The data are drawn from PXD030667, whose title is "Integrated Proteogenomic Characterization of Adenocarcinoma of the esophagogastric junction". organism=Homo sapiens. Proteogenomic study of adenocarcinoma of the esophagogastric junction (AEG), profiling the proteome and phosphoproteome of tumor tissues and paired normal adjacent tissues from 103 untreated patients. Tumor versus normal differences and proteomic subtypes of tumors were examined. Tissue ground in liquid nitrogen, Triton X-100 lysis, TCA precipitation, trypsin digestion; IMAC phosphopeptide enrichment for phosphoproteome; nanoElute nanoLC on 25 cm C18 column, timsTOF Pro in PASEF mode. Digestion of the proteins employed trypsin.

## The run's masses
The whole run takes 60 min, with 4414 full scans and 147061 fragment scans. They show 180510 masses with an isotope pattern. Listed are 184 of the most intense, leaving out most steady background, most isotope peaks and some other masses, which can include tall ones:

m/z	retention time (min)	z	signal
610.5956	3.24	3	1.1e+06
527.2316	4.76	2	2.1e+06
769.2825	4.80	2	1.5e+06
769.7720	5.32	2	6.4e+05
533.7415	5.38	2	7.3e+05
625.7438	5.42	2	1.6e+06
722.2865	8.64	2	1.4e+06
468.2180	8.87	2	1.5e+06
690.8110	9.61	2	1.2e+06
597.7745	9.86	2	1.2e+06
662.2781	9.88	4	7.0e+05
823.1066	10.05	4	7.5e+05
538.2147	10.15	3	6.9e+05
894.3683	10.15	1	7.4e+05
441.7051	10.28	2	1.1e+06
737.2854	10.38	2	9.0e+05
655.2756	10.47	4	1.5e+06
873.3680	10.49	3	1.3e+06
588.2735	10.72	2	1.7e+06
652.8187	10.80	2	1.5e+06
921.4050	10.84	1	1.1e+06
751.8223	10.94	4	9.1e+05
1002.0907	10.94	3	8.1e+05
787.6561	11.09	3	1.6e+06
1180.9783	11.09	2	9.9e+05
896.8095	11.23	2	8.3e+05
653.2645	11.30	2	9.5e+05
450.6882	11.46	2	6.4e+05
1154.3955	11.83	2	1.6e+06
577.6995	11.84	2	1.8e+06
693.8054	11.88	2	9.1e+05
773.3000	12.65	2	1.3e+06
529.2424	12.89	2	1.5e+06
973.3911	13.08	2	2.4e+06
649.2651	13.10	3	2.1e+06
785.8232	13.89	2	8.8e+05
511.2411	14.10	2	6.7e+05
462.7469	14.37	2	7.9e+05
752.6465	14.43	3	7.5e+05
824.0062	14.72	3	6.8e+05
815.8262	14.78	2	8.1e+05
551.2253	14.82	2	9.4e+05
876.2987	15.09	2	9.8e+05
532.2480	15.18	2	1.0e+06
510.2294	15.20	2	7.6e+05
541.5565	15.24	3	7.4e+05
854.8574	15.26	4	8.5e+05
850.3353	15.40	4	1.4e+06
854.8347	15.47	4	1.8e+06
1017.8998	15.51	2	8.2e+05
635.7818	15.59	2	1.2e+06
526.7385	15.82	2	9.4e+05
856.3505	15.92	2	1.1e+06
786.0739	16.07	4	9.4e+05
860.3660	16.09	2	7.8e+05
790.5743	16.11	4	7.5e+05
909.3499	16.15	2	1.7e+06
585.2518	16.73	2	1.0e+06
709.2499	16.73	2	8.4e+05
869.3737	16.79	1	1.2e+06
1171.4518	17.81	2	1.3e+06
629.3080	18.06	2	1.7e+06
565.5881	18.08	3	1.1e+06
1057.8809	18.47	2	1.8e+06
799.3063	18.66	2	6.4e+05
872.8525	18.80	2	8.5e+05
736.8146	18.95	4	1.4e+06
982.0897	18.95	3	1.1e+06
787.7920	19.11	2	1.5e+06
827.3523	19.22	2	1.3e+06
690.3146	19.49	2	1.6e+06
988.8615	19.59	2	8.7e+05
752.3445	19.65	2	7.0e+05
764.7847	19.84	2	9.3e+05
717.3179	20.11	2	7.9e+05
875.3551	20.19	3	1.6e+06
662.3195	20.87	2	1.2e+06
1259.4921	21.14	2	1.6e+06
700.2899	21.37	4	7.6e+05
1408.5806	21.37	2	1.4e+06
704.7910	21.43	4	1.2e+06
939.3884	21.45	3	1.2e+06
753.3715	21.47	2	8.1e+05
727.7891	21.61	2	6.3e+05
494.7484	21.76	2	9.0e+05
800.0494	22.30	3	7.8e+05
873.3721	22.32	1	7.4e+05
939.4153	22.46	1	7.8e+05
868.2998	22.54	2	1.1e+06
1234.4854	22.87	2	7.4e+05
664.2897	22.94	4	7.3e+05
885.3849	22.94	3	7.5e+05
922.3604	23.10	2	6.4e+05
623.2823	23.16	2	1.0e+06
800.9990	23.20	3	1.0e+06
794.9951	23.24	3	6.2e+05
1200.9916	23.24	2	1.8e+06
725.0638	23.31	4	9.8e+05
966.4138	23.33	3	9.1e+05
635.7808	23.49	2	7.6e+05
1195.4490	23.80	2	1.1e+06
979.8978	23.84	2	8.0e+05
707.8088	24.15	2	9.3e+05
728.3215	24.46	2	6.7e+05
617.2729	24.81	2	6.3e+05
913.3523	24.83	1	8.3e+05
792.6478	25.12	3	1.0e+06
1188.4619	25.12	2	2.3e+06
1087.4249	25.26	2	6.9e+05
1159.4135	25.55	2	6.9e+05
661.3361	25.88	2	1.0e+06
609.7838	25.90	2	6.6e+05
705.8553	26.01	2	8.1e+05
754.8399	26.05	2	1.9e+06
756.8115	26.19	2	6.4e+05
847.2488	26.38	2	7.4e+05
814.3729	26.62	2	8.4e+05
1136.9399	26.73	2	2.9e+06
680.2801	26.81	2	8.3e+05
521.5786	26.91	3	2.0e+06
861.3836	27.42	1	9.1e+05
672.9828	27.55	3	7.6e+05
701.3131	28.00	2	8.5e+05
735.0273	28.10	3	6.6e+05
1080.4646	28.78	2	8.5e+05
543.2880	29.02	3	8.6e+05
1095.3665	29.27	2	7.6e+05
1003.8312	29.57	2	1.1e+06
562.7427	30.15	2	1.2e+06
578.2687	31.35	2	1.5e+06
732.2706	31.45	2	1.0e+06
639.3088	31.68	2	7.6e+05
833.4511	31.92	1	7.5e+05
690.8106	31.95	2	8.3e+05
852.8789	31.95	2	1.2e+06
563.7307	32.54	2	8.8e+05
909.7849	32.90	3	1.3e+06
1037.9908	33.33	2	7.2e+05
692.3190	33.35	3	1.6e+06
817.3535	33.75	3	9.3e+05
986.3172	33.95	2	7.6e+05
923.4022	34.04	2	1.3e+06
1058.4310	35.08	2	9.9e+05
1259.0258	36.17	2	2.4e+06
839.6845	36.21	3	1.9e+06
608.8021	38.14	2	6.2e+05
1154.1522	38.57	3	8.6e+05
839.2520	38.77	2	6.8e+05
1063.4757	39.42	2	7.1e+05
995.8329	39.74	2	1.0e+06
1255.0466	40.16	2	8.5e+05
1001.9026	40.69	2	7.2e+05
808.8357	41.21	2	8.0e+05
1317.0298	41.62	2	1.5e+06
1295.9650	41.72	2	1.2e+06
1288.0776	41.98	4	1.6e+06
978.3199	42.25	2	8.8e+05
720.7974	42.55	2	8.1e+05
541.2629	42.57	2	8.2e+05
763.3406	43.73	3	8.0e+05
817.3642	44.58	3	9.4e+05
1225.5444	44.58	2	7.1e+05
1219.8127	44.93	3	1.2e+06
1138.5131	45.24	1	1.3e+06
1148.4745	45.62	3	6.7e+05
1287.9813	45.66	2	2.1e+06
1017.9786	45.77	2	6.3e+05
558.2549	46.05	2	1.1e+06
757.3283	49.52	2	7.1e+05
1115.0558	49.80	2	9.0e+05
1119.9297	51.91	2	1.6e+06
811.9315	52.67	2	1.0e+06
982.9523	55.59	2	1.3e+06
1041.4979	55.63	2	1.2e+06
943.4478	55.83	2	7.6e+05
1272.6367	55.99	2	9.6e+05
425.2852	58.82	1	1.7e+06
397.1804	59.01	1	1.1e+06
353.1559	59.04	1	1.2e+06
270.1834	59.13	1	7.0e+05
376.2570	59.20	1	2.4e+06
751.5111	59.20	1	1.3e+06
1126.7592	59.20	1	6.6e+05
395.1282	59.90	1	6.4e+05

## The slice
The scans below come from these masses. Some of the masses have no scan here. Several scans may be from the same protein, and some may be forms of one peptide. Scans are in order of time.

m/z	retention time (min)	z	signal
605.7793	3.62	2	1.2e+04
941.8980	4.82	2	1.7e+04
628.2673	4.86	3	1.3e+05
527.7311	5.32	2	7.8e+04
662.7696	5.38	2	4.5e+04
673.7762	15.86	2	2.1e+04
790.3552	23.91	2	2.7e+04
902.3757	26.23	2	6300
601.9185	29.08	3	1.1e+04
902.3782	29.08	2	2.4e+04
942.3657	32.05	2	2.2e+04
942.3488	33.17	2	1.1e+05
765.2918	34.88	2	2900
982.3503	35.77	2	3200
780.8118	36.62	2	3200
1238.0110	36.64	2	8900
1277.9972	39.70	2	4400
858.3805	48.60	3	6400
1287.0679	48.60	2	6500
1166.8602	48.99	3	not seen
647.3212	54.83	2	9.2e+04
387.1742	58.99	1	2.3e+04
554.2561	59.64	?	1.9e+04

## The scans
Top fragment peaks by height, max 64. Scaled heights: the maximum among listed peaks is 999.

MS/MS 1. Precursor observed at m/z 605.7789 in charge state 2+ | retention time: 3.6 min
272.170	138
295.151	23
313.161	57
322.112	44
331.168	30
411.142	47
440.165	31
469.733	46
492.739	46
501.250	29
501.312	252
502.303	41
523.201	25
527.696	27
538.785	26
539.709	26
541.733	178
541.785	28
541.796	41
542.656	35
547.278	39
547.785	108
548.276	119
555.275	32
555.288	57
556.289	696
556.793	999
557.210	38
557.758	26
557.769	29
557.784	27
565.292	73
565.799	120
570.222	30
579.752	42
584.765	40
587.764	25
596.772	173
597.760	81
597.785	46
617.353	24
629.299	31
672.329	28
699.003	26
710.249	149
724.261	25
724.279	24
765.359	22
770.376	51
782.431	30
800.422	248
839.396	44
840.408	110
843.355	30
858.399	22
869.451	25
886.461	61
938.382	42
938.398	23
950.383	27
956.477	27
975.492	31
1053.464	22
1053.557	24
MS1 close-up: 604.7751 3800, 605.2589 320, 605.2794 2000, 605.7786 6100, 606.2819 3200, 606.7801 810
Proposed peptide: RSS(ph)PSDTRPK, probability 0.20; RS(ph)SPSDTRPK, probability 0.10
Source protein: PHD finger protein 6 (PHF6, Q8IWS0), if the peptide is right
Ions assigned for the leading candidate: 313.161 -> b3-H3PO4 | 411.142 -> b3 | 501.312 -> y4 | 556.793 -> p-H3PO4 2+ | 596.772 -> p-H2O 2+ | 710.249 -> b6 | 782.431 -> y7-H2O | 800.422 -> y7 | 869.451 -> y8-H3PO4 | 950.383 -> b8-NH3 | 956.477 -> y9-H3PO4

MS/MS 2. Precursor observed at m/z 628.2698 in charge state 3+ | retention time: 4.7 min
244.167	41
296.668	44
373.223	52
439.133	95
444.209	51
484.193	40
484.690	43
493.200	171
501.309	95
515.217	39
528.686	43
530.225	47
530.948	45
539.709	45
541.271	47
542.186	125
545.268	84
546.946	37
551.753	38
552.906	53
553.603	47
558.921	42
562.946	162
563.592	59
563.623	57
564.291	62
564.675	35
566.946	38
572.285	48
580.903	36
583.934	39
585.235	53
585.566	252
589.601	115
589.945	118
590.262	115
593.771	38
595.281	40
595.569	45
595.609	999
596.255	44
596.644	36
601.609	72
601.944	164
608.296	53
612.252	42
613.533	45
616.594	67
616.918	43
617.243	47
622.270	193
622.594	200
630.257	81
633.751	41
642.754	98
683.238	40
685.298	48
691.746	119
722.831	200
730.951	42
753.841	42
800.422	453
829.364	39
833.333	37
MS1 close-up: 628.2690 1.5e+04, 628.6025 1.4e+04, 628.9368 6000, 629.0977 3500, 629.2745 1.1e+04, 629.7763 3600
Proposed peptide: DRS(ph)PHRSS(ph)PSDTRPK, probability 0.80; DRS(ph)PHRS(ph)SPSDTRPK, probability 0.05
Source protein: PHD finger protein 6 (PHF6, Q8IWS0)
Ions assigned for the leading candidate: 244.167 -> y2 | 439.133 -> b3 | 493.200 -> b8-H3PO4 2+ | 501.309 -> y4 | 542.186 -> b8 2+ | 585.235 -> b10-H3PO4 2+ | 595.609 -> p-H3PO4 3+ | 622.270 -> p-H2O 3+ | 622.594 -> p-NH3 3+ | 642.754 -> b11-H3PO4 2+ | 683.238 -> b11-NH3 2+ | 691.746 -> b11 2+ | 722.831 -> y12 2+ | 800.422 -> y7

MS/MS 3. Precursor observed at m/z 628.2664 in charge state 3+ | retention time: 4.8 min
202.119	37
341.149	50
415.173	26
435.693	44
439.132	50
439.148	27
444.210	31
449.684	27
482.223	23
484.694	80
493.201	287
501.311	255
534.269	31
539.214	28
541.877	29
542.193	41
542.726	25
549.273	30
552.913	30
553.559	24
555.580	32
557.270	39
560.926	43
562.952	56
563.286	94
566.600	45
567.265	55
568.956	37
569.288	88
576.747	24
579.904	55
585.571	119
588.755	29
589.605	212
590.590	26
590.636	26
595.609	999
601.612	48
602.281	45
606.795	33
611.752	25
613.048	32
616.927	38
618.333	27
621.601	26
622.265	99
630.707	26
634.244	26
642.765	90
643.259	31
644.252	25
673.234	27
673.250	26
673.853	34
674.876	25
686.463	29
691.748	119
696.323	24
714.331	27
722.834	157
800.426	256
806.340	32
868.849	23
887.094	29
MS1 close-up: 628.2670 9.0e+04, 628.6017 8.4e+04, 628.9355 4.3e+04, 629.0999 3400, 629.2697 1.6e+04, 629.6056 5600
Proposed peptide: DRS(ph)PHRSS(ph)PSDTRPK, probability 0.80; DRS(ph)PHRS(ph)SPSDTRPK, probability 0.20
Source protein: PHD finger protein 6 (PHF6, Q8IWS0)
Ions assigned for the leading candidate: 415.173 -> b6 2+ | 439.132 -> b3 | 449.684 -> b7-H2O 2+ | 493.201 -> b8-H3PO4 2+ | 501.311 -> y4 | 542.193 -> b8 2+ | 557.270 -> internal PSDTR | 595.609 -> p-H3PO4 3+ | 622.265 -> p-H2O 3+ | 634.244 -> b10 2+ | 642.765 -> b11-H3PO4 2+ | 673.250 -> b5 | 673.853 -> y12-H3PO4 2+ | 691.748 -> b11 2+ | 714.331 -> y12-NH3 2+ | 722.834 -> y12 2+ | 800.426 -> y7 | 806.340 -> y13 2+ | 868.849 -> b14 2+

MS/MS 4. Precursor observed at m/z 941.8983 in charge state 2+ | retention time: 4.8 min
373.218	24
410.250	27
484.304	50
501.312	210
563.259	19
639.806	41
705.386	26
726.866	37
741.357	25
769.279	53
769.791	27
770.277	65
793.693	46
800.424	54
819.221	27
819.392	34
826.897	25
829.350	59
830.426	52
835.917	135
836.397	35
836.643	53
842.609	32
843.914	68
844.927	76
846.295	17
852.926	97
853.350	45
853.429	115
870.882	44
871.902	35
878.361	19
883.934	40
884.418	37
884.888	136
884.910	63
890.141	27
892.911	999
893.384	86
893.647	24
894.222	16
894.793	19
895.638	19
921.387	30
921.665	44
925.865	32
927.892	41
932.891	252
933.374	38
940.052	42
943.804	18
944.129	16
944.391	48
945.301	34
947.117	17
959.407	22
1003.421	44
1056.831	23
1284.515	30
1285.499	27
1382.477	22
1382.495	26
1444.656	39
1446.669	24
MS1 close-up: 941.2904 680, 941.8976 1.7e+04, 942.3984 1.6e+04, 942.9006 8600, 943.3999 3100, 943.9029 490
Proposed peptide: DRS(ph)PHRSS(ph)PSDTRPK, probability 0.70; DRS(ph)PHRS(ph)SPSDTRPK, probability 0.10; DRS(ph)PHRSSPS(ph)DTRPK, probability 0.05
Source protein: PHD finger protein 6 (PHF6, Q8IWS0)
Ions assigned for the leading candidate: 501.312 -> y4 | 800.424 -> y7 | 829.350 -> b6 | 892.911 -> p-H3PO4 2+ | 932.891 -> p-H2O 2+ | 933.374 -> p-NH3 2+ | 1284.515 -> b11-H3PO4 | 1382.495 -> b11 | 1444.656 -> y12

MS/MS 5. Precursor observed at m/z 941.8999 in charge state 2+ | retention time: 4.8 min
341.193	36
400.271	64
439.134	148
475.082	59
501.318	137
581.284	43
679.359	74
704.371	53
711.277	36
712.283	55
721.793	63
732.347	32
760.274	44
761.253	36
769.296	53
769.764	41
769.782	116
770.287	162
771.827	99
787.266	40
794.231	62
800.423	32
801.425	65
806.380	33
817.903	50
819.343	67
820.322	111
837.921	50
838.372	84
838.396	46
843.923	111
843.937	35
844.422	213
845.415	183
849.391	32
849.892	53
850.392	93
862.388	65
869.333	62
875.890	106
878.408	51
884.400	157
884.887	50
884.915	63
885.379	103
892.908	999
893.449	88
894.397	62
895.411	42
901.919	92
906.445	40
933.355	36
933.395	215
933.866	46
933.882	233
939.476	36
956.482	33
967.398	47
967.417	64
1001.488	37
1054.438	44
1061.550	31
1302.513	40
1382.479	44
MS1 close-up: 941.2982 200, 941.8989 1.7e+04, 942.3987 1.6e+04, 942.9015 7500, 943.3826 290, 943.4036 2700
Proposed peptide: DRS(ph)PHRSS(ph)PSDTRPK, probability 0.70; DRS(ph)PHRS(ph)SPSDTRPK, probability 0.15
Source protein: PHD finger protein 6 (PHF6, Q8IWS0)
Ions assigned for the leading candidate: 400.271 -> y3 | 439.134 -> b3 | 501.318 -> y4 | 800.423 -> y7 | 820.322 -> b13 2+ | 875.890 -> y14-NH3 2+ | 884.400 -> y14 2+ | 892.908 -> p-H3PO4 2+ | 933.395 -> p-NH3 2+ | 956.482 -> y9-H3PO4 | 967.417 -> y8 | 1054.438 -> y9 | 1382.479 -> b11

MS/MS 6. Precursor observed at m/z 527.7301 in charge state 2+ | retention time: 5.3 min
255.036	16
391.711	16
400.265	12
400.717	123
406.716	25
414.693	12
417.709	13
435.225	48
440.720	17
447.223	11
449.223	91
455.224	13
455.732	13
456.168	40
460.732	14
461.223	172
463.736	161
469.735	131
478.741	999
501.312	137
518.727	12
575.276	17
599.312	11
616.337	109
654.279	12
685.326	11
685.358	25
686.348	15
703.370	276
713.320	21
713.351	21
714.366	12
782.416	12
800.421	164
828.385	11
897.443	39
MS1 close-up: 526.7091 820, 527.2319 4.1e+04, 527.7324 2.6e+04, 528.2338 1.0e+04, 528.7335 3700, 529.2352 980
Proposed peptide: SS(ph)PSDTRPK, probability 0.98
Source protein: PHD finger protein 6 (PHF6, Q8IWS0)
Ions assigned: 255.036 -> b2 | 391.711 -> y7-H2O 2+ | 400.265 -> y3 | 400.717 -> y7 2+ | 435.225 -> y8-H3PO4 2+ | 456.168 -> b5-H3PO4 | 478.741 -> p-H3PO4 2+ | 501.312 -> y4 | 518.727 -> p-H2O 2+ | 599.312 -> y5-NH3 | 616.337 -> y5 | 685.358 -> y6-H2O | 686.348 -> y6-NH3 | 703.370 -> y6 | 713.320 -> b7-H3PO4 | 782.416 -> y7-H2O | 800.421 -> y7

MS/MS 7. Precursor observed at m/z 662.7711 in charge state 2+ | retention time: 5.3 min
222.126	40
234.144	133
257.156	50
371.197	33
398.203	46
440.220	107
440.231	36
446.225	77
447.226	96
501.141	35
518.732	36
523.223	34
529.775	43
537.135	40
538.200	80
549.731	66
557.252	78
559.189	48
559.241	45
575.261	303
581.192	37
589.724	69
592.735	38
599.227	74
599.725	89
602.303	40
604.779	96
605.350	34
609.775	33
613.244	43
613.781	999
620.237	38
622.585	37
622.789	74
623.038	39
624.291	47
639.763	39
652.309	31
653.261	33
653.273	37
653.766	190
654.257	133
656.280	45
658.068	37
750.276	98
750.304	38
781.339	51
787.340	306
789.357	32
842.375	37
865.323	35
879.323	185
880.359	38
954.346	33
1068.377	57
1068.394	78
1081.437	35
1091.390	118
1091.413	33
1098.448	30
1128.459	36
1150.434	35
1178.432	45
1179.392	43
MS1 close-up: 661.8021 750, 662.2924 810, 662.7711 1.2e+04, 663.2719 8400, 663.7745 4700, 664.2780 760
Proposed peptide: KQGGS(ph)PDEPDSK, probability 0.99
Source protein: A-kinase anchor protein 8-like (AKAP8L, Q9ULX6)
Ions assigned: 234.144 -> y2 | 257.156 -> b2 | 371.197 -> b4 | 440.220 -> b5-H3PO4 | 446.225 -> y4 | 538.200 -> b5 | 549.731 -> y11-H3PO4 2+ | 557.252 -> y5-H2O | 575.261 -> y5 | 589.724 -> b11 2+ | 613.781 -> p-H3PO4 2+ | 652.309 -> b7-H3PO4 | 653.766 -> p-H2O 2+ | 654.257 -> p-NH3 2+ | 750.276 -> b7 | 781.339 -> b8-H3PO4 | 787.340 -> y7 | 879.323 -> b8 | 954.346 -> y8 | 1068.394 -> y10 | 1091.413 -> b10 | 1150.434 -> a11 | 1178.432 -> b11

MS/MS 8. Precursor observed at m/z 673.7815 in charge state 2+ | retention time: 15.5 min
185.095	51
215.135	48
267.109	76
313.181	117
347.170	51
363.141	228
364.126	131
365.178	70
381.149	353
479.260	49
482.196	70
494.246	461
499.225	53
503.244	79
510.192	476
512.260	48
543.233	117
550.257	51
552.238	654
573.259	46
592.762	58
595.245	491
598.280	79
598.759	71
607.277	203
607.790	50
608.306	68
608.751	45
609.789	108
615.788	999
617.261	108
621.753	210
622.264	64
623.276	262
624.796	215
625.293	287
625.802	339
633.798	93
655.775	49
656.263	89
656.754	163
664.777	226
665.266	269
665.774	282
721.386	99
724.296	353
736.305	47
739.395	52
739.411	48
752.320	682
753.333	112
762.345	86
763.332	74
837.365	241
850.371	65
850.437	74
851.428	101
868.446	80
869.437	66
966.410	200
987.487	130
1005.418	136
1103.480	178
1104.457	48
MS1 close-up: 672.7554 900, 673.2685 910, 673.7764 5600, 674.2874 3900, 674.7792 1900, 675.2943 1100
Proposed peptide: NEHELEPSS(ph)PK, probability 0.75; NEHELEPS(ph)SPK, probability 0.20
Source protein: PHD finger protein 6 (PHF6, Q8IWS0)
Ions assigned for the leading candidate: 267.109 -> internal EH | 313.181 -> y3-H3PO4 | 363.141 -> b3-H2O | 364.126 -> b3-NH3 | 381.149 -> b3 | 482.196 -> a4 | 503.244 -> y9-H3PO4 2+ | 510.192 -> b4 | 543.233 -> y9-H2O 2+ | 552.238 -> y9 2+ | 595.245 -> y5 | 623.276 -> b5 | 624.796 -> p-H3PO4 2+ | 625.293 -> p-H3PO4 2+ 13C | 664.777 -> p-H2O 2+ | 665.266 -> p-NH3 2+ | 665.774 -> p-NH3 2+ 13C | 724.296 -> y6 | 739.395 -> y7-H3PO4 | 752.320 -> b6 | 837.365 -> y7 | 868.446 -> y8-H3PO4 | 966.410 -> y8 | 1005.418 -> b9-H3PO4 | 1103.480 -> y9

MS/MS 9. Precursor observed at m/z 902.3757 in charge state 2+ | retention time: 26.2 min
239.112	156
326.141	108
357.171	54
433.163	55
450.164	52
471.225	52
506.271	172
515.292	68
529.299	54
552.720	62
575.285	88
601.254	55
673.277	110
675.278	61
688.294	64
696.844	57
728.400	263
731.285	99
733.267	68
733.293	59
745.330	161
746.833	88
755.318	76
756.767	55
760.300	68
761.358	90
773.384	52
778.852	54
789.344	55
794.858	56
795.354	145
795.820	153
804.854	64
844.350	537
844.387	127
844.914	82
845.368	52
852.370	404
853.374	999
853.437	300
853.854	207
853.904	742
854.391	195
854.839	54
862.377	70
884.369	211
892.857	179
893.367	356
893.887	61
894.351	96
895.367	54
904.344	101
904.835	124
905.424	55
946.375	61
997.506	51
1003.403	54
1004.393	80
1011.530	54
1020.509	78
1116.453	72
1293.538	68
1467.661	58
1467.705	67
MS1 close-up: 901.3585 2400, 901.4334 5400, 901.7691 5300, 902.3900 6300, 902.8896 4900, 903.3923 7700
Proposed peptide: THSTSSSLGSGES(ph)PFSR, probability 0.98
Source protein: Protein NDRG3 (NDRG3, Q9UGV2)
Ions assigned: 239.112 -> b2 | 326.141 -> b3 | 506.271 -> y4 | 575.285 -> y5-H3PO4 | 601.254 -> b6 | 673.277 -> y5 | 688.294 -> b7 | 731.285 -> y14-NH3 2+ | 761.358 -> y7-H3PO4 | 893.367 -> p-H2O 2+ | 905.424 -> y9-H3PO4 | 946.375 -> y8 | 1003.403 -> y9 | 1116.453 -> y10 | 1467.661 -> y15-H3PO4

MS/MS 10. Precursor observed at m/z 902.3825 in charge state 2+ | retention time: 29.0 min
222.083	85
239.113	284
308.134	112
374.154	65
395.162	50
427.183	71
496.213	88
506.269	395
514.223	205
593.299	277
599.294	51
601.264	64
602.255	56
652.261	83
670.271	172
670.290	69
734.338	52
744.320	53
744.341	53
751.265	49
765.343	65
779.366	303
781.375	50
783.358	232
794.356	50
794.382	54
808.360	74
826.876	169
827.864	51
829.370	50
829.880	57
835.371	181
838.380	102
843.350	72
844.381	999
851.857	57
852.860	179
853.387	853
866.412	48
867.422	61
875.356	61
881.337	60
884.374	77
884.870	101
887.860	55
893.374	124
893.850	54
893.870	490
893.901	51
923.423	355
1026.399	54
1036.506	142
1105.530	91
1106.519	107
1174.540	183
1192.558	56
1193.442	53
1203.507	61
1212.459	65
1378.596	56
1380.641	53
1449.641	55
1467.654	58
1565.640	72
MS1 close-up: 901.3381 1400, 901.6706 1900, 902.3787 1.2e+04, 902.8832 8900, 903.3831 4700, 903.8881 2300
The same precursor as scan 9, but 3 min later. A modification may sit on another residue here, which would move the fragments between the two sites. The peaks in common include that scan's b2, b6 and y4.
Proposed peptide: THSTSSS(ph)LGSGESPFSR, probability 0.95
Source protein: Protein NDRG3 (NDRG3, Q9UGV2)
Ions assigned: 239.113 -> b2 | 308.134 -> b3-H2O | 496.213 -> b5-H2O | 506.269 -> y4 | 514.223 -> b5 | 593.299 -> y5 | 601.264 -> b6 | 602.255 -> y11 2+ | 670.271 -> b7-H3PO4 | 734.338 -> y15-H3PO4 2+ | 779.366 -> y7 | 783.358 -> b8-H3PO4 | 843.350 -> y16-NH3 2+ | 851.857 -> y16 2+ | 853.387 -> p-H3PO4 2+ | 866.412 -> y8 | 881.337 -> b8 | 893.374 -> p-H2O 2+ | 893.870 -> p-NH3 2+ | 923.423 -> y9 | 1036.506 -> y10 | 1105.530 -> y11-H3PO4 | 1192.558 -> y12-H3PO4 | 1193.442 -> b12-H2O | 1203.507 -> y11 | 1380.641 -> y14-H3PO4 | 1467.654 -> y15-H3PO4 | 1565.640 -> y15

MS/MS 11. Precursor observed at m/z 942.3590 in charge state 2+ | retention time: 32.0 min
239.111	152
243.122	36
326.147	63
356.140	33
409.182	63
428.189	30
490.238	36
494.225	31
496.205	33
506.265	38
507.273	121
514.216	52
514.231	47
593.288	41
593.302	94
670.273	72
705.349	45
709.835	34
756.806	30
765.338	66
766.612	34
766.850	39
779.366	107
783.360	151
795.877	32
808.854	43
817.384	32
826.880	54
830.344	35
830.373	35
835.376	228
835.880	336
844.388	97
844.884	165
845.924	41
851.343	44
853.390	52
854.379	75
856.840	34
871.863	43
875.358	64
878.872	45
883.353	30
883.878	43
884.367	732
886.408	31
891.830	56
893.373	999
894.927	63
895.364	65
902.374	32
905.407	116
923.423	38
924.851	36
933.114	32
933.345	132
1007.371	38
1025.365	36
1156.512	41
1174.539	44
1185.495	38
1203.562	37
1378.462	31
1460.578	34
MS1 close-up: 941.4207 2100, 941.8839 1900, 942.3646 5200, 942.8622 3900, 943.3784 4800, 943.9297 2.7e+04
Compared with scan 10, this peptide measures about 79.95 Da heavier. Recurring here: that scan's b2, b5, y4, y5 and y7. Moved by the same mass, divided by the ion's charge: scan 10's y16 2+ to 891.830.
Proposed peptide: THSTSSS(ph)LGS(ph)GESPFSR, probability 0.80; THSTSS(ph)SLGS(ph)GESPFSR, probability 0.10
Source protein: Protein NDRG3 (NDRG3, Q9UGV2)
Ions assigned for the leading candidate: 239.111 -> b2 | 326.147 -> b3 | 409.182 -> b4-H2O | 506.265 -> y4 | 514.231 -> b5 | 593.302 -> y5 | 670.273 -> b7-H3PO4 | 779.366 -> y7 | 783.360 -> b8-H3PO4 | 891.830 -> y16 2+ | 893.373 -> p-H3PO4 2+ | 905.407 -> y9-H3PO4 | 933.345 -> p-H2O 2+ | 1007.371 -> b10-H3PO4 | 1185.495 -> y11-H3PO4 | 1378.462 -> b13 | 1460.578 -> y14-H3PO4

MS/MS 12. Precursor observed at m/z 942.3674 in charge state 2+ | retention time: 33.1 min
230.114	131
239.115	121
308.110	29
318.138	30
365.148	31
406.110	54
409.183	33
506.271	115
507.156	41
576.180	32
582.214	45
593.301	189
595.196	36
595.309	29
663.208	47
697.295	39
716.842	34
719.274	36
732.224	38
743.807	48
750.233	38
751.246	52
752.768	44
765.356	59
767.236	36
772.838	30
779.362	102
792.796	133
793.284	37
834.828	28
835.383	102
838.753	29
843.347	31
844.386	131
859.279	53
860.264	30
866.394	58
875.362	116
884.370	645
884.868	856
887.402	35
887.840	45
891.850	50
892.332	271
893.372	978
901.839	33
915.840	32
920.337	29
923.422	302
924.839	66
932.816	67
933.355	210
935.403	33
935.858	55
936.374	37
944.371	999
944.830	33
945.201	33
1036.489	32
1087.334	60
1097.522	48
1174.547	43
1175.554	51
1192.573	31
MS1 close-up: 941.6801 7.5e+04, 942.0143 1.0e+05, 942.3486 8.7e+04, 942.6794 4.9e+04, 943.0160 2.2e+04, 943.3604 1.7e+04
Proposed peptide: THS(ph)TSS(ph)SLGSGESPFSR, probability 0.40; THS(ph)TS(ph)SSLGSGESPFSR, probability 0.25; THS(ph)TSSS(ph)LGSGESPFSR, probability 0.20; T(ph)HSTSS(ph)SLGSGESPFSR, probability 0.05
Source protein: Protein NDRG3 (NDRG3, Q9UGV2)
Ions assigned for the leading candidate: 239.115 -> b2 | 406.110 -> b3 | 409.183 -> b4-H3PO4 | 506.271 -> y4 | 507.156 -> b4 | 576.180 -> b5-H2O | 593.301 -> y5 | 663.208 -> b6-H3PO4 | 750.233 -> b7-H3PO4 | 779.362 -> y7 | 866.394 -> y8 | 891.850 -> y16 2+ | 893.372 -> p-H3PO4 2+ | 920.337 -> b9-H3PO4 | 923.422 -> y9 | 933.355 -> p-H2O 2+ | 1036.489 -> y10 | 1087.334 -> b10-H2O | 1192.573 -> y12-H3PO4

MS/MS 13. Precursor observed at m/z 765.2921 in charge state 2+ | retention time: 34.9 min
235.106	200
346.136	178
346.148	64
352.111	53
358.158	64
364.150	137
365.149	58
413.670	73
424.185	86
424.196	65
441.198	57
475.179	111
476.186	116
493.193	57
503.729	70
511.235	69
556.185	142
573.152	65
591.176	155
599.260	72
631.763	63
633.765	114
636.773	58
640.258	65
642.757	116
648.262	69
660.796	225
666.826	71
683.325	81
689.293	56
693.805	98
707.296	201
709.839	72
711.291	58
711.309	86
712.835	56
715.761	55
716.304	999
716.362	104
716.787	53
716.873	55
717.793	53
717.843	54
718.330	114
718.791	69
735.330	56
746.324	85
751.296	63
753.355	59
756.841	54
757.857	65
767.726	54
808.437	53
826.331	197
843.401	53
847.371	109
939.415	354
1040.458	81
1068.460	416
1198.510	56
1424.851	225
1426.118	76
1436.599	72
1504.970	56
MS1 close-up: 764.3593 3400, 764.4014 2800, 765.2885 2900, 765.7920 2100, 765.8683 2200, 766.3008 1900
Proposed peptide: TAHNSEADLEES(ph)F, probability 0.99
Source protein: PHD finger protein 6 (PHF6, Q8IWS0)
Ions assigned: 235.106 -> y2-H3PO4 | 364.150 -> y3-H3PO4 | 413.670 -> b8 2+ | 424.196 -> b4 | 493.193 -> y4-H3PO4 | 511.235 -> b5 | 573.152 -> y4-H2O | 591.176 -> y4 | 599.260 -> b11 2+ | 633.765 -> b12-H3PO4 2+ | 640.258 -> b6 | 711.309 -> b7 | 716.304 -> p-H3PO4 2+ | 826.331 -> b8 | 939.415 -> b9 | 1068.460 -> b10

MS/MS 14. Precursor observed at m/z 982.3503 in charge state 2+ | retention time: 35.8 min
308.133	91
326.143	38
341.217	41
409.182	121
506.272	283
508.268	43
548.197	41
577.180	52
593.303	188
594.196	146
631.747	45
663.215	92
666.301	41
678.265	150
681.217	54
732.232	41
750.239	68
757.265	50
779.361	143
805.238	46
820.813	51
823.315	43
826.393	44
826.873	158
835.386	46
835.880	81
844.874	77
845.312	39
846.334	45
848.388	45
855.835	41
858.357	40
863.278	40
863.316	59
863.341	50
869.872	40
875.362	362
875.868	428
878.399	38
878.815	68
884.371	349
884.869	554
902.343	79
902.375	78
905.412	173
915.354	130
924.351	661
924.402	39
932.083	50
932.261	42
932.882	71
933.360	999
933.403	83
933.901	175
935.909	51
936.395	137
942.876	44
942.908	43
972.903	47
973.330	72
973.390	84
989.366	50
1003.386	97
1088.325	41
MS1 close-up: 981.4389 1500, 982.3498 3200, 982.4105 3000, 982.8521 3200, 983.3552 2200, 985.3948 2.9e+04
Proposed peptide: THST(ph)SSS(ph)LGS(ph)GESPFSR, probability 0.20; THSTSS(ph)S(ph)LGS(ph)GESPFSR, probability 0.15; T(ph)HSTSSS(ph)LGS(ph)GESPFSR, probability 0.15; THS(ph)TSSS(ph)LGS(ph)GESPFSR, probability 0.15
Source protein: Protein NDRG3 (NDRG3, Q9UGV2), if the peptide is right
Ions assigned for the leading candidate: 308.133 -> b3-H2O | 326.143 -> b3 | 409.182 -> b4-H3PO4 | 506.272 -> y4 | 593.303 -> y5 | 594.196 -> b5 | 663.215 -> b6-H2O | 681.217 -> b6 | 750.239 -> b7-H3PO4 | 779.361 -> y7 | 848.388 -> y8-H3PO4 | 863.278 -> y15 2+ | 863.341 -> b8-H3PO4 | 905.412 -> y9-H3PO4 | 933.360 -> p-H3PO4 2+ | 973.330 -> p-H2O 2+ | 1003.386 -> y9

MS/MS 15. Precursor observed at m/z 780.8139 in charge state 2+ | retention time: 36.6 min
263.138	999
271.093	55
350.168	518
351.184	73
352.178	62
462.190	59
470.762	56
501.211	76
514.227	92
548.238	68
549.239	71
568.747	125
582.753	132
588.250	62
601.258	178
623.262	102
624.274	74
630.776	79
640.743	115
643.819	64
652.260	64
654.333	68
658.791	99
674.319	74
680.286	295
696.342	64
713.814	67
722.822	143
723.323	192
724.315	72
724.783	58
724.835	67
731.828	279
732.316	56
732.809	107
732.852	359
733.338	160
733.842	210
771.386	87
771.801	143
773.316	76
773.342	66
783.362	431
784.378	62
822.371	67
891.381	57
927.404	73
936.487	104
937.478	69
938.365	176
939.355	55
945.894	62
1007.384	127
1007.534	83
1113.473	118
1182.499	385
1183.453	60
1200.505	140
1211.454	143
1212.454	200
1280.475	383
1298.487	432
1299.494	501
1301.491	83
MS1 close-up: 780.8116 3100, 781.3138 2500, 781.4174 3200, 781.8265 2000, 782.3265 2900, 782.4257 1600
Against scan 10, this peptide measures about 243.14 Da lighter. Recurring here: that scan's b5 and b6. Shifted by that mass: scan 10's y4 to 263.138 (y2 here), y5 to 350.168 (y3 here), y8 to 623.262 (y6 here), y9 to 680.286 (y7 here).
Proposed peptide: THSTSSS(ph)LGSGESPF, probability 0.90; THSTSS(ph)SLGSGESPF, probability 0.05
Source protein: Protein NDRG3 (NDRG3, Q9UGV2)
Ions assigned for the leading candidate: 263.138 -> y2 | 350.168 -> y3 | 514.227 -> b5 | 601.258 -> b6 | 623.262 -> y6 | 640.743 -> b13-H2O 2+ | 680.286 -> y7 | 731.828 -> p-H3PO4 2+ | 771.801 -> p-H2O 2+ | 783.362 -> b8-H3PO4 | 927.404 -> b10-H3PO4 | 938.365 -> b9 | 1007.384 -> b10-H2O | 1113.473 -> b12-H3PO4 | 1183.453 -> a12 | 1200.505 -> b13-H3PO4 | 1211.454 -> b12 | 1212.454 -> b12 13C | 1280.475 -> b13-H2O | 1298.487 -> b13 | 1299.494 -> b13 13C

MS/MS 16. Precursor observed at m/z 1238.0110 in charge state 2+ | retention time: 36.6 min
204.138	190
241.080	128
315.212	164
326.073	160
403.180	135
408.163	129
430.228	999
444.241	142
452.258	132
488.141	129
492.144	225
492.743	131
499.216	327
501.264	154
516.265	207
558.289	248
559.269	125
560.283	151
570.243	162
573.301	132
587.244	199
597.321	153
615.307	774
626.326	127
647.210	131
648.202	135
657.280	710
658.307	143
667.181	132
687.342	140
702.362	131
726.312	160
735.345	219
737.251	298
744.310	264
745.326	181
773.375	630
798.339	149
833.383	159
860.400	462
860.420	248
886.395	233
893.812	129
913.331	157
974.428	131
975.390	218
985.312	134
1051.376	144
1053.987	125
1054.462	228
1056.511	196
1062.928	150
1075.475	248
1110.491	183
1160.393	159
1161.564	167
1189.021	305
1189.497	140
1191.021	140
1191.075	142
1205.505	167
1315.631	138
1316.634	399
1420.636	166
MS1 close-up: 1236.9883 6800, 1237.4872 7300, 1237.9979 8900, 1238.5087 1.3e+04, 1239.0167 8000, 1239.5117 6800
Proposed peptide: TGS(ph)PSSSASAC(cam)SPGGMLSSAGGAPEGK, probability 0.60; T(ph)GSPSSSASAC(cam)SPGGMLSSAGGAPEGK, probability 0.30
Source protein: Zinc finger protein 503 (ZNF503, Q96F45)
Ions assigned for the leading candidate: 204.138 -> y2 | 326.073 -> b3 | 430.228 -> y4 | 492.144 -> b5-H2O | 499.216 -> b6-H3PO4 | 501.264 -> y5 | 558.289 -> y6 | 615.307 -> y7 | 657.280 -> b8-H3PO4 | 658.307 -> y15 2+ | 737.251 -> b8-H2O | 744.310 -> b9-H3PO4 | 773.375 -> y9 | 860.420 -> y10 | 913.331 -> b10 | 974.428 -> y22-H2O 2+ | 975.390 -> b11-H3PO4 | 1075.475 -> y24 2+ | 1160.393 -> b12 | 1161.564 -> y13 | 1189.021 -> p-H3PO4 2+ | 1315.631 -> y15

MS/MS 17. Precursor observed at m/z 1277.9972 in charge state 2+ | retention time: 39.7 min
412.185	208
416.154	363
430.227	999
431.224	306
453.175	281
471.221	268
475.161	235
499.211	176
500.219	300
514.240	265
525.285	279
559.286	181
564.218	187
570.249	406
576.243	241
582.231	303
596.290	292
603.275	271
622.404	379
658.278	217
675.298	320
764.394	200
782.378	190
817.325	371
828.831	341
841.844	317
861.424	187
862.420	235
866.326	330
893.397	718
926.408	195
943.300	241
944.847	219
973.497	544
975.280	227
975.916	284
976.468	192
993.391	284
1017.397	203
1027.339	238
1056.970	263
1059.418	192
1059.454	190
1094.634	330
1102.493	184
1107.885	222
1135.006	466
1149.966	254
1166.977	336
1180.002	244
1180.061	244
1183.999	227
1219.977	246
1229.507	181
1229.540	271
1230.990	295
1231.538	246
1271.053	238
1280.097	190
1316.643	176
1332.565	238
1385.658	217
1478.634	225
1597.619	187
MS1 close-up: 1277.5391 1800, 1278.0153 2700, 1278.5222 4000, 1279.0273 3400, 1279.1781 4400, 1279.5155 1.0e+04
Proposed peptide: TGSPSSSASAC(cam)S(ph)PGGMLSS(ph)AGGAPEGK, probability 0.15; TGSPSSSASAC(cam)S(ph)PGGMLS(ph)SAGGAPEGK, probability 0.10; TGS(ph)PSSSASAC(cam)S(ph)PGGMLSSAGGAPEGK, probability 0.10; TGSPSSSAS(ph)AC(cam)S(ph)PGGMLSSAGGAPEGK, probability 0.05
Source protein: Zinc finger protein 503 (ZNF503, Q96F45), if the peptide is right
Ions assigned for the leading candidate: 412.185 -> b5-H2O | 430.227 -> y4 | 499.211 -> b6-H2O | 675.298 -> b8 | 993.391 -> b11 | 1149.966 -> y25-H3PO4 2+ | 1597.619 -> b17-H2O

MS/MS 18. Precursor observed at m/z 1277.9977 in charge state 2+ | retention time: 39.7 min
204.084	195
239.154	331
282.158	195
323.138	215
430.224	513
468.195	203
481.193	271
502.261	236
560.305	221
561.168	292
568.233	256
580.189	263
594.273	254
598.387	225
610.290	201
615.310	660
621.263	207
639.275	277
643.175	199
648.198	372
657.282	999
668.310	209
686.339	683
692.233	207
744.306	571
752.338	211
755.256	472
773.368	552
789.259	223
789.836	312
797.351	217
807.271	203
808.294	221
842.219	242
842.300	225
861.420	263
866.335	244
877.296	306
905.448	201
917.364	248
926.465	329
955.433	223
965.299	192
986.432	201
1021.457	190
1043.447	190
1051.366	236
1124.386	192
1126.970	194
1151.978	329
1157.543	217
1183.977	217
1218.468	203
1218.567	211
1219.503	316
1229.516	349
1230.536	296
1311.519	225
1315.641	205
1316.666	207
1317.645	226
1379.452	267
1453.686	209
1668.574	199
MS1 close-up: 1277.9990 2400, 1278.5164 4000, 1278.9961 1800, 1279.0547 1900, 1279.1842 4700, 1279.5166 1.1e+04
Proposed peptide: T(ph)GSPSSSASAC(cam)S(ph)PGGMLSSAGGAPEGK, probability 0.30; TGS(ph)PSSSASAC(cam)S(ph)PGGMLSSAGGAPEGK, probability 0.25; TGSPSSS(ph)ASAC(cam)S(ph)PGGMLSSAGGAPEGK, probability 0.15; TGSPS(ph)SSASAC(cam)S(ph)PGGMLSSAGGAPEGK, probability 0.05
Source protein: Zinc finger protein 503 (ZNF503, Q96F45), if the peptide is right
Ions assigned for the leading candidate: 430.224 -> y4 | 615.310 -> y7 | 657.282 -> b8-H3PO4 | 686.339 -> y8 | 744.306 -> b9-H3PO4 | 755.256 -> b8 | 773.368 -> y9 | 842.300 -> b9 | 1218.567 -> y14 | 1315.641 -> y15

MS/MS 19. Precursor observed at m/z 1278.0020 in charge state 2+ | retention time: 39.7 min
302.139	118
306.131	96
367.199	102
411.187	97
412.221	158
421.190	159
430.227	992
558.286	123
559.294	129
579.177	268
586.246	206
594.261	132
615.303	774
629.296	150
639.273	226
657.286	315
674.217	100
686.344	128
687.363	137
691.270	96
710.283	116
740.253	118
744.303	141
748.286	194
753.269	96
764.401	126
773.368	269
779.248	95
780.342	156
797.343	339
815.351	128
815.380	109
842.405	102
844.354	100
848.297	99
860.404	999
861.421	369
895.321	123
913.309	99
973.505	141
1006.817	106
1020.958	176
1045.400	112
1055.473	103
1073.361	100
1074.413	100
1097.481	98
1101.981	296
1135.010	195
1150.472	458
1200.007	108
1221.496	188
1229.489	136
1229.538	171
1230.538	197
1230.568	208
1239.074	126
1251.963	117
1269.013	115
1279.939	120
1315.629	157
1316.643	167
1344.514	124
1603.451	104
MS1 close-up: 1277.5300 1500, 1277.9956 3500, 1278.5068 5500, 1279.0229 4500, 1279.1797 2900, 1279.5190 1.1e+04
Proposed peptide: TGS(ph)PSSSASAC(cam)S(ph)PGGMLSSAGGAPEGK, probability 0.50; T(ph)GSPSSSASAC(cam)S(ph)PGGMLSSAGGAPEGK, probability 0.15; TGSPSS(ph)SASAC(cam)S(ph)PGGMLSSAGGAPEGK, probability 0.10; TGSPSSS(ph)ASAC(cam)S(ph)PGGMLSSAGGAPEGK, probability 0.10
Source protein: Zinc finger protein 503 (ZNF503, Q96F45)
Ions assigned for the leading candidate: 412.221 -> y4-H2O | 430.227 -> y4 | 558.286 -> y6 | 579.177 -> b6-H2O | 586.246 -> b7-H3PO4 | 615.303 -> y7 | 657.286 -> b8-H3PO4 | 686.344 -> y8 | 744.303 -> b9-H3PO4 | 773.368 -> y9 | 815.351 -> b10-H3PO4 | 842.405 -> y10-H2O | 860.404 -> y10 | 895.321 -> b10-H2O | 973.505 -> y11 | 1073.361 -> b11 | 1269.013 -> p-H2O 2+ | 1315.629 -> y15 | 1316.643 -> y15 13C

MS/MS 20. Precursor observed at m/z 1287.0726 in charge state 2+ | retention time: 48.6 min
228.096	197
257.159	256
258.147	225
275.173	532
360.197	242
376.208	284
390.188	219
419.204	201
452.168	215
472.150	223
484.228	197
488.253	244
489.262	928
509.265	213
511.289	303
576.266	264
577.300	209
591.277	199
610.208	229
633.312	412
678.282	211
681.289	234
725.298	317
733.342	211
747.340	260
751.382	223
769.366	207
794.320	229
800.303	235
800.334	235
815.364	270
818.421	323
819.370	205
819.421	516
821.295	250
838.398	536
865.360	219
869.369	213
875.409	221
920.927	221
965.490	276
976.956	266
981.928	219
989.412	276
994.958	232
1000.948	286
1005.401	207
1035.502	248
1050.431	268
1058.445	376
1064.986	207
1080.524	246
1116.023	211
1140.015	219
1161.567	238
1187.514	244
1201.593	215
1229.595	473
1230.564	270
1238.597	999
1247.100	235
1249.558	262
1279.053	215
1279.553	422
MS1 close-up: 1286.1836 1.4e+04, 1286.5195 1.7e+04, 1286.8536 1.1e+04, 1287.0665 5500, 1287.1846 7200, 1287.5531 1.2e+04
Proposed peptide: S(ph)SALVSSHSDNESLGGFSIEDVQK, probability 0.25; SSALVSSHS(ph)DNESLGGFSIEDVQK, probability 0.15; SSALVSS(ph)HSDNESLGGFSIEDVQK, probability 0.10; SSALVSSHSDNES(ph)LGGFSIEDVQK, probability 0.10
Source protein: PHD finger protein 6 (PHF6, Q8IWS0), if the peptide is right
Ions assigned for the leading candidate: 228.096 -> b3-H3PO4 | 257.159 -> y2-H2O | 258.147 -> y2-NH3 | 275.173 -> y2 | 489.262 -> y4 | 751.382 -> b8-H3PO4 | 818.421 -> y7 | 838.398 -> b9-H3PO4 | 869.369 -> b17-H2O 2+ | 965.490 -> y8 | 1116.023 -> y21-NH3 2+

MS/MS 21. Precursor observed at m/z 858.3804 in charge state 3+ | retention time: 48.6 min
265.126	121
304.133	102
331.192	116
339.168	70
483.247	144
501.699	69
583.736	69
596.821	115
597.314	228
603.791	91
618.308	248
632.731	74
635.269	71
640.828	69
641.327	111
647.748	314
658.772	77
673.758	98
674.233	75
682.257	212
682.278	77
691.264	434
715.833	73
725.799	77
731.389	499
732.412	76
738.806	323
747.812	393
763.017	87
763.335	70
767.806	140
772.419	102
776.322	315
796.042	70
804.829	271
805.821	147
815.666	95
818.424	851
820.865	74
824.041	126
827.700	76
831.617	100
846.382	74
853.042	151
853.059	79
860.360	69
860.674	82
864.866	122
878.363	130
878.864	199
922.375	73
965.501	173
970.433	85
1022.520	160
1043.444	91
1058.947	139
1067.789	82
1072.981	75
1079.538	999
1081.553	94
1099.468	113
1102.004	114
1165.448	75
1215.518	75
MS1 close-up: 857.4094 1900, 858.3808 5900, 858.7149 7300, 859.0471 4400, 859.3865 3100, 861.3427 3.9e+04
Proposed peptide: SSALVS(ph)SHSDNESLGGFSIEDVQK, probability 0.30; S(ph)SALVSSHSDNESLGGFSIEDVQK, probability 0.25; SS(ph)ALVSSHSDNESLGGFSIEDVQK, probability 0.10; SSALVSS(ph)HSDNESLGGFSIEDVQK, probability 0.10
Source protein: PHD finger protein 6 (PHF6, Q8IWS0), if the peptide is right
Ions assigned for the leading candidate: 483.247 -> y8 2+ | 596.821 -> y11 2+ | 618.308 -> y5 | 647.748 -> b12 2+ | 682.257 -> b13-H2O 2+ | 691.264 -> b13 2+ | 731.389 -> y6 | 738.806 -> b14-H2O 2+ | 747.812 -> b14 2+ | 767.806 -> b15-NH3 2+ | 776.322 -> b15 2+ | 804.829 -> b16 2+ | 818.424 -> y7 | 878.363 -> b17 2+ | 878.864 -> b17 2+ 13C | 965.501 -> y8 | 1022.520 -> y9 | 1079.538 -> y10 | 1099.468 -> y20-NH3 2+ | 1165.448 -> b11

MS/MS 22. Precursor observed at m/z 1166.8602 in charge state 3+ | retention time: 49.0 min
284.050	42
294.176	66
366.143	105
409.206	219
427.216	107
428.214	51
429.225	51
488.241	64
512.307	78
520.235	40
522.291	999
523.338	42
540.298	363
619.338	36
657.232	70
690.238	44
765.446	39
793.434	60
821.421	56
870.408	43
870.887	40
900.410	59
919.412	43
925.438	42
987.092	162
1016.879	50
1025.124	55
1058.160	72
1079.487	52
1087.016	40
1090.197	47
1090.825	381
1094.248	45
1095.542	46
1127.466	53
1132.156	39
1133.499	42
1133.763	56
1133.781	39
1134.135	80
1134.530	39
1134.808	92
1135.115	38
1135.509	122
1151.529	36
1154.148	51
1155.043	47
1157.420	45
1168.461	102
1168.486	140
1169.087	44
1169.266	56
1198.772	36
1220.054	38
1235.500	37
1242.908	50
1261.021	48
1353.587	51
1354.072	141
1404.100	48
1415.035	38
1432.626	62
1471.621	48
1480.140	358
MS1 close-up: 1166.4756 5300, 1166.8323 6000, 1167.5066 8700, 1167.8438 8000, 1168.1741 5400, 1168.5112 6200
Proposed peptide: DLPTIPGVTSPSSDEPPMEASQS(ph)HLRNSPEDK, probability 0.15; DLPTIPGVTSPSSDEPPMEAS(ph)QSHLRNSPEDK, probability 0.15; DLPTIPGVTS(ph)PSSDEPPMEASQSHLRNSPEDK, probability 0.10; DLPTIPGVTSPSSDEPPMEASQSHLRNS(ph)PEDK, probability 0.10
Source protein: Eukaryotic translation initiation factor 4E-binding protein 1 (EIF4EBP1, Q13541), if the peptide is right
Ions assigned for the leading candidate: 409.206 -> b4-H2O | 427.216 -> b4 | 488.241 -> y4 | 512.307 -> a5 | 522.291 -> b5-H2O | 540.298 -> b5 | 619.338 -> b6-H2O | 765.446 -> a8 | 793.434 -> b8 | 1090.825 -> y30 3+ | 1095.542 -> y9 | 1353.587 -> y24 2+ | 1471.621 -> y27-NH3 2+ | 1480.140 -> y27 2+

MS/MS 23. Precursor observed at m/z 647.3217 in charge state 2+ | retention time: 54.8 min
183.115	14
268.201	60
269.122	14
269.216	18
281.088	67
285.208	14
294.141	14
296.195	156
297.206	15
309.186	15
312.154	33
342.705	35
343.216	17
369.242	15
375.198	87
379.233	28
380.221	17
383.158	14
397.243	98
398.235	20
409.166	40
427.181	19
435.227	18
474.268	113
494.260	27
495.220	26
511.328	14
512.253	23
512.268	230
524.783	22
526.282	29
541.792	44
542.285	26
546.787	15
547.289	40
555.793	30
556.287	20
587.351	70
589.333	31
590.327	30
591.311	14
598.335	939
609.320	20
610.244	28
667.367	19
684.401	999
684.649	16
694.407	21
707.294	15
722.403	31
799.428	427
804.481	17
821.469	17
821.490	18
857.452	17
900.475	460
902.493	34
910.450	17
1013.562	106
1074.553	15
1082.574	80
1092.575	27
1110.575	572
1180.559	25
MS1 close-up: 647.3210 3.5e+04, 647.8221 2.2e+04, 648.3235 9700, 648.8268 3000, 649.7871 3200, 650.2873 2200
Proposed peptide: LS(ph)LTDPLVAER, probability 0.99
Source protein: Platelet glycoprotein Ib beta chain (GP1BB, P13224)
Ions assigned: 183.115 -> b2-H3PO4 | 281.088 -> b2 | 296.195 -> b3-H3PO4 | 342.705 -> y6 2+ | 375.198 -> y3 | 397.243 -> b4-H3PO4 | 474.268 -> y4 | 495.220 -> b4 | 512.268 -> b5-H3PO4 | 541.792 -> y10-H3PO4 2+ | 587.351 -> y5 | 598.335 -> p-H3PO4 2+ | 609.320 -> b6-H3PO4 | 610.244 -> b5 | 667.367 -> y6-NH3 | 684.401 -> y6 | 707.294 -> b6 | 722.403 -> b7-H3PO4 | 799.428 -> y7 | 821.469 -> b8-H3PO4 | 900.475 -> y8 | 1013.562 -> y9 | 1082.574 -> y10-H3PO4 | 1180.559 -> y10

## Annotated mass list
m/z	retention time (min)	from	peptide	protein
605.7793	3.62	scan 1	RSS(ph)PSDTRPK (only a guess)	PHF6, if the peptide is right
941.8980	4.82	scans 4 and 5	DRS(ph)PHRSS(ph)PSDTRPK (site uncertain)	PHF6
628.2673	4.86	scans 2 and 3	DRS(ph)PHRSS(ph)PSDTRPK (site uncertain)	PHF6
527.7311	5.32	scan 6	SS(ph)PSDTRPK	PHF6
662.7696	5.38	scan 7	KQGGS(ph)PDEPDSK	AKAP8L
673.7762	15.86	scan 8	NEHELEPSS(ph)PK (site uncertain)	PHF6
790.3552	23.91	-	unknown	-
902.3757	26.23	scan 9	THSTSSSLGSGES(ph)PFSR	NDRG3
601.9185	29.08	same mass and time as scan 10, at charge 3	THSTSSS(ph)LGSGESPFSR	NDRG3
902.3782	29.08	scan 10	THSTSSS(ph)LGSGESPFSR	NDRG3
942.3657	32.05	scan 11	THSTSSS(ph)LGS(ph)GESPFSR (site uncertain)	NDRG3
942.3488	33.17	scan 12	THS(ph)TSS(ph)SLGSGESPFSR (site uncertain)	NDRG3
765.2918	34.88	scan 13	TAHNSEADLEES(ph)F	PHF6
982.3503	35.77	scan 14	THST(ph)SSS(ph)LGS(ph)GESPFSR (only a guess)	NDRG3, if the peptide is right
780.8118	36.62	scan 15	THSTSSS(ph)LGSGESPF (site uncertain)	NDRG3
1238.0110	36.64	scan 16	TGS(ph)PSSSASAC(cam)SPGGMLSSAGGAPEGK (site uncertain)	ZNF503
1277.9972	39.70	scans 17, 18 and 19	TGS(ph)PSSSASAC(cam)S(ph)PGGMLSSAGGAPEGK (site uncertain)	ZNF503
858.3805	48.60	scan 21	SSALVS(ph)SHSDNESLGGFSIEDVQK (only a guess)	PHF6, if the peptide is right
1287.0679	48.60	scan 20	S(ph)SALVSSHSDNESLGGFSIEDVQK (only a guess)	PHF6, if the peptide is right
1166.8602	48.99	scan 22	DLPTIPGVTSPSSDEPPMEASQS(ph)HLRNSPEDK (only a guess)	EIF4EBP1, if the peptide is right
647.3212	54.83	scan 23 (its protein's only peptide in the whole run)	LS(ph)LTDPLVAER	GP1BB (rests on one peptide)
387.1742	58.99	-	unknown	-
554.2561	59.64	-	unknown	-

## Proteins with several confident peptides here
- Scans 2, 3, 4, 5, 6, 8 and 13: 4 peptides of PHD finger protein 6 (PHF6, Q8IWS0). These scans cover residues 134-157 and 197-211 of its 365 residues. Scans 1, 20 and 21 may belong here too.
- Scans 9, 10, 11, 12 and 15: 2 peptides of Protein NDRG3 (NDRG3, Q9UGV2). These scans cover residues 329-345 of its 375 residues. Scan 14 may belong here too.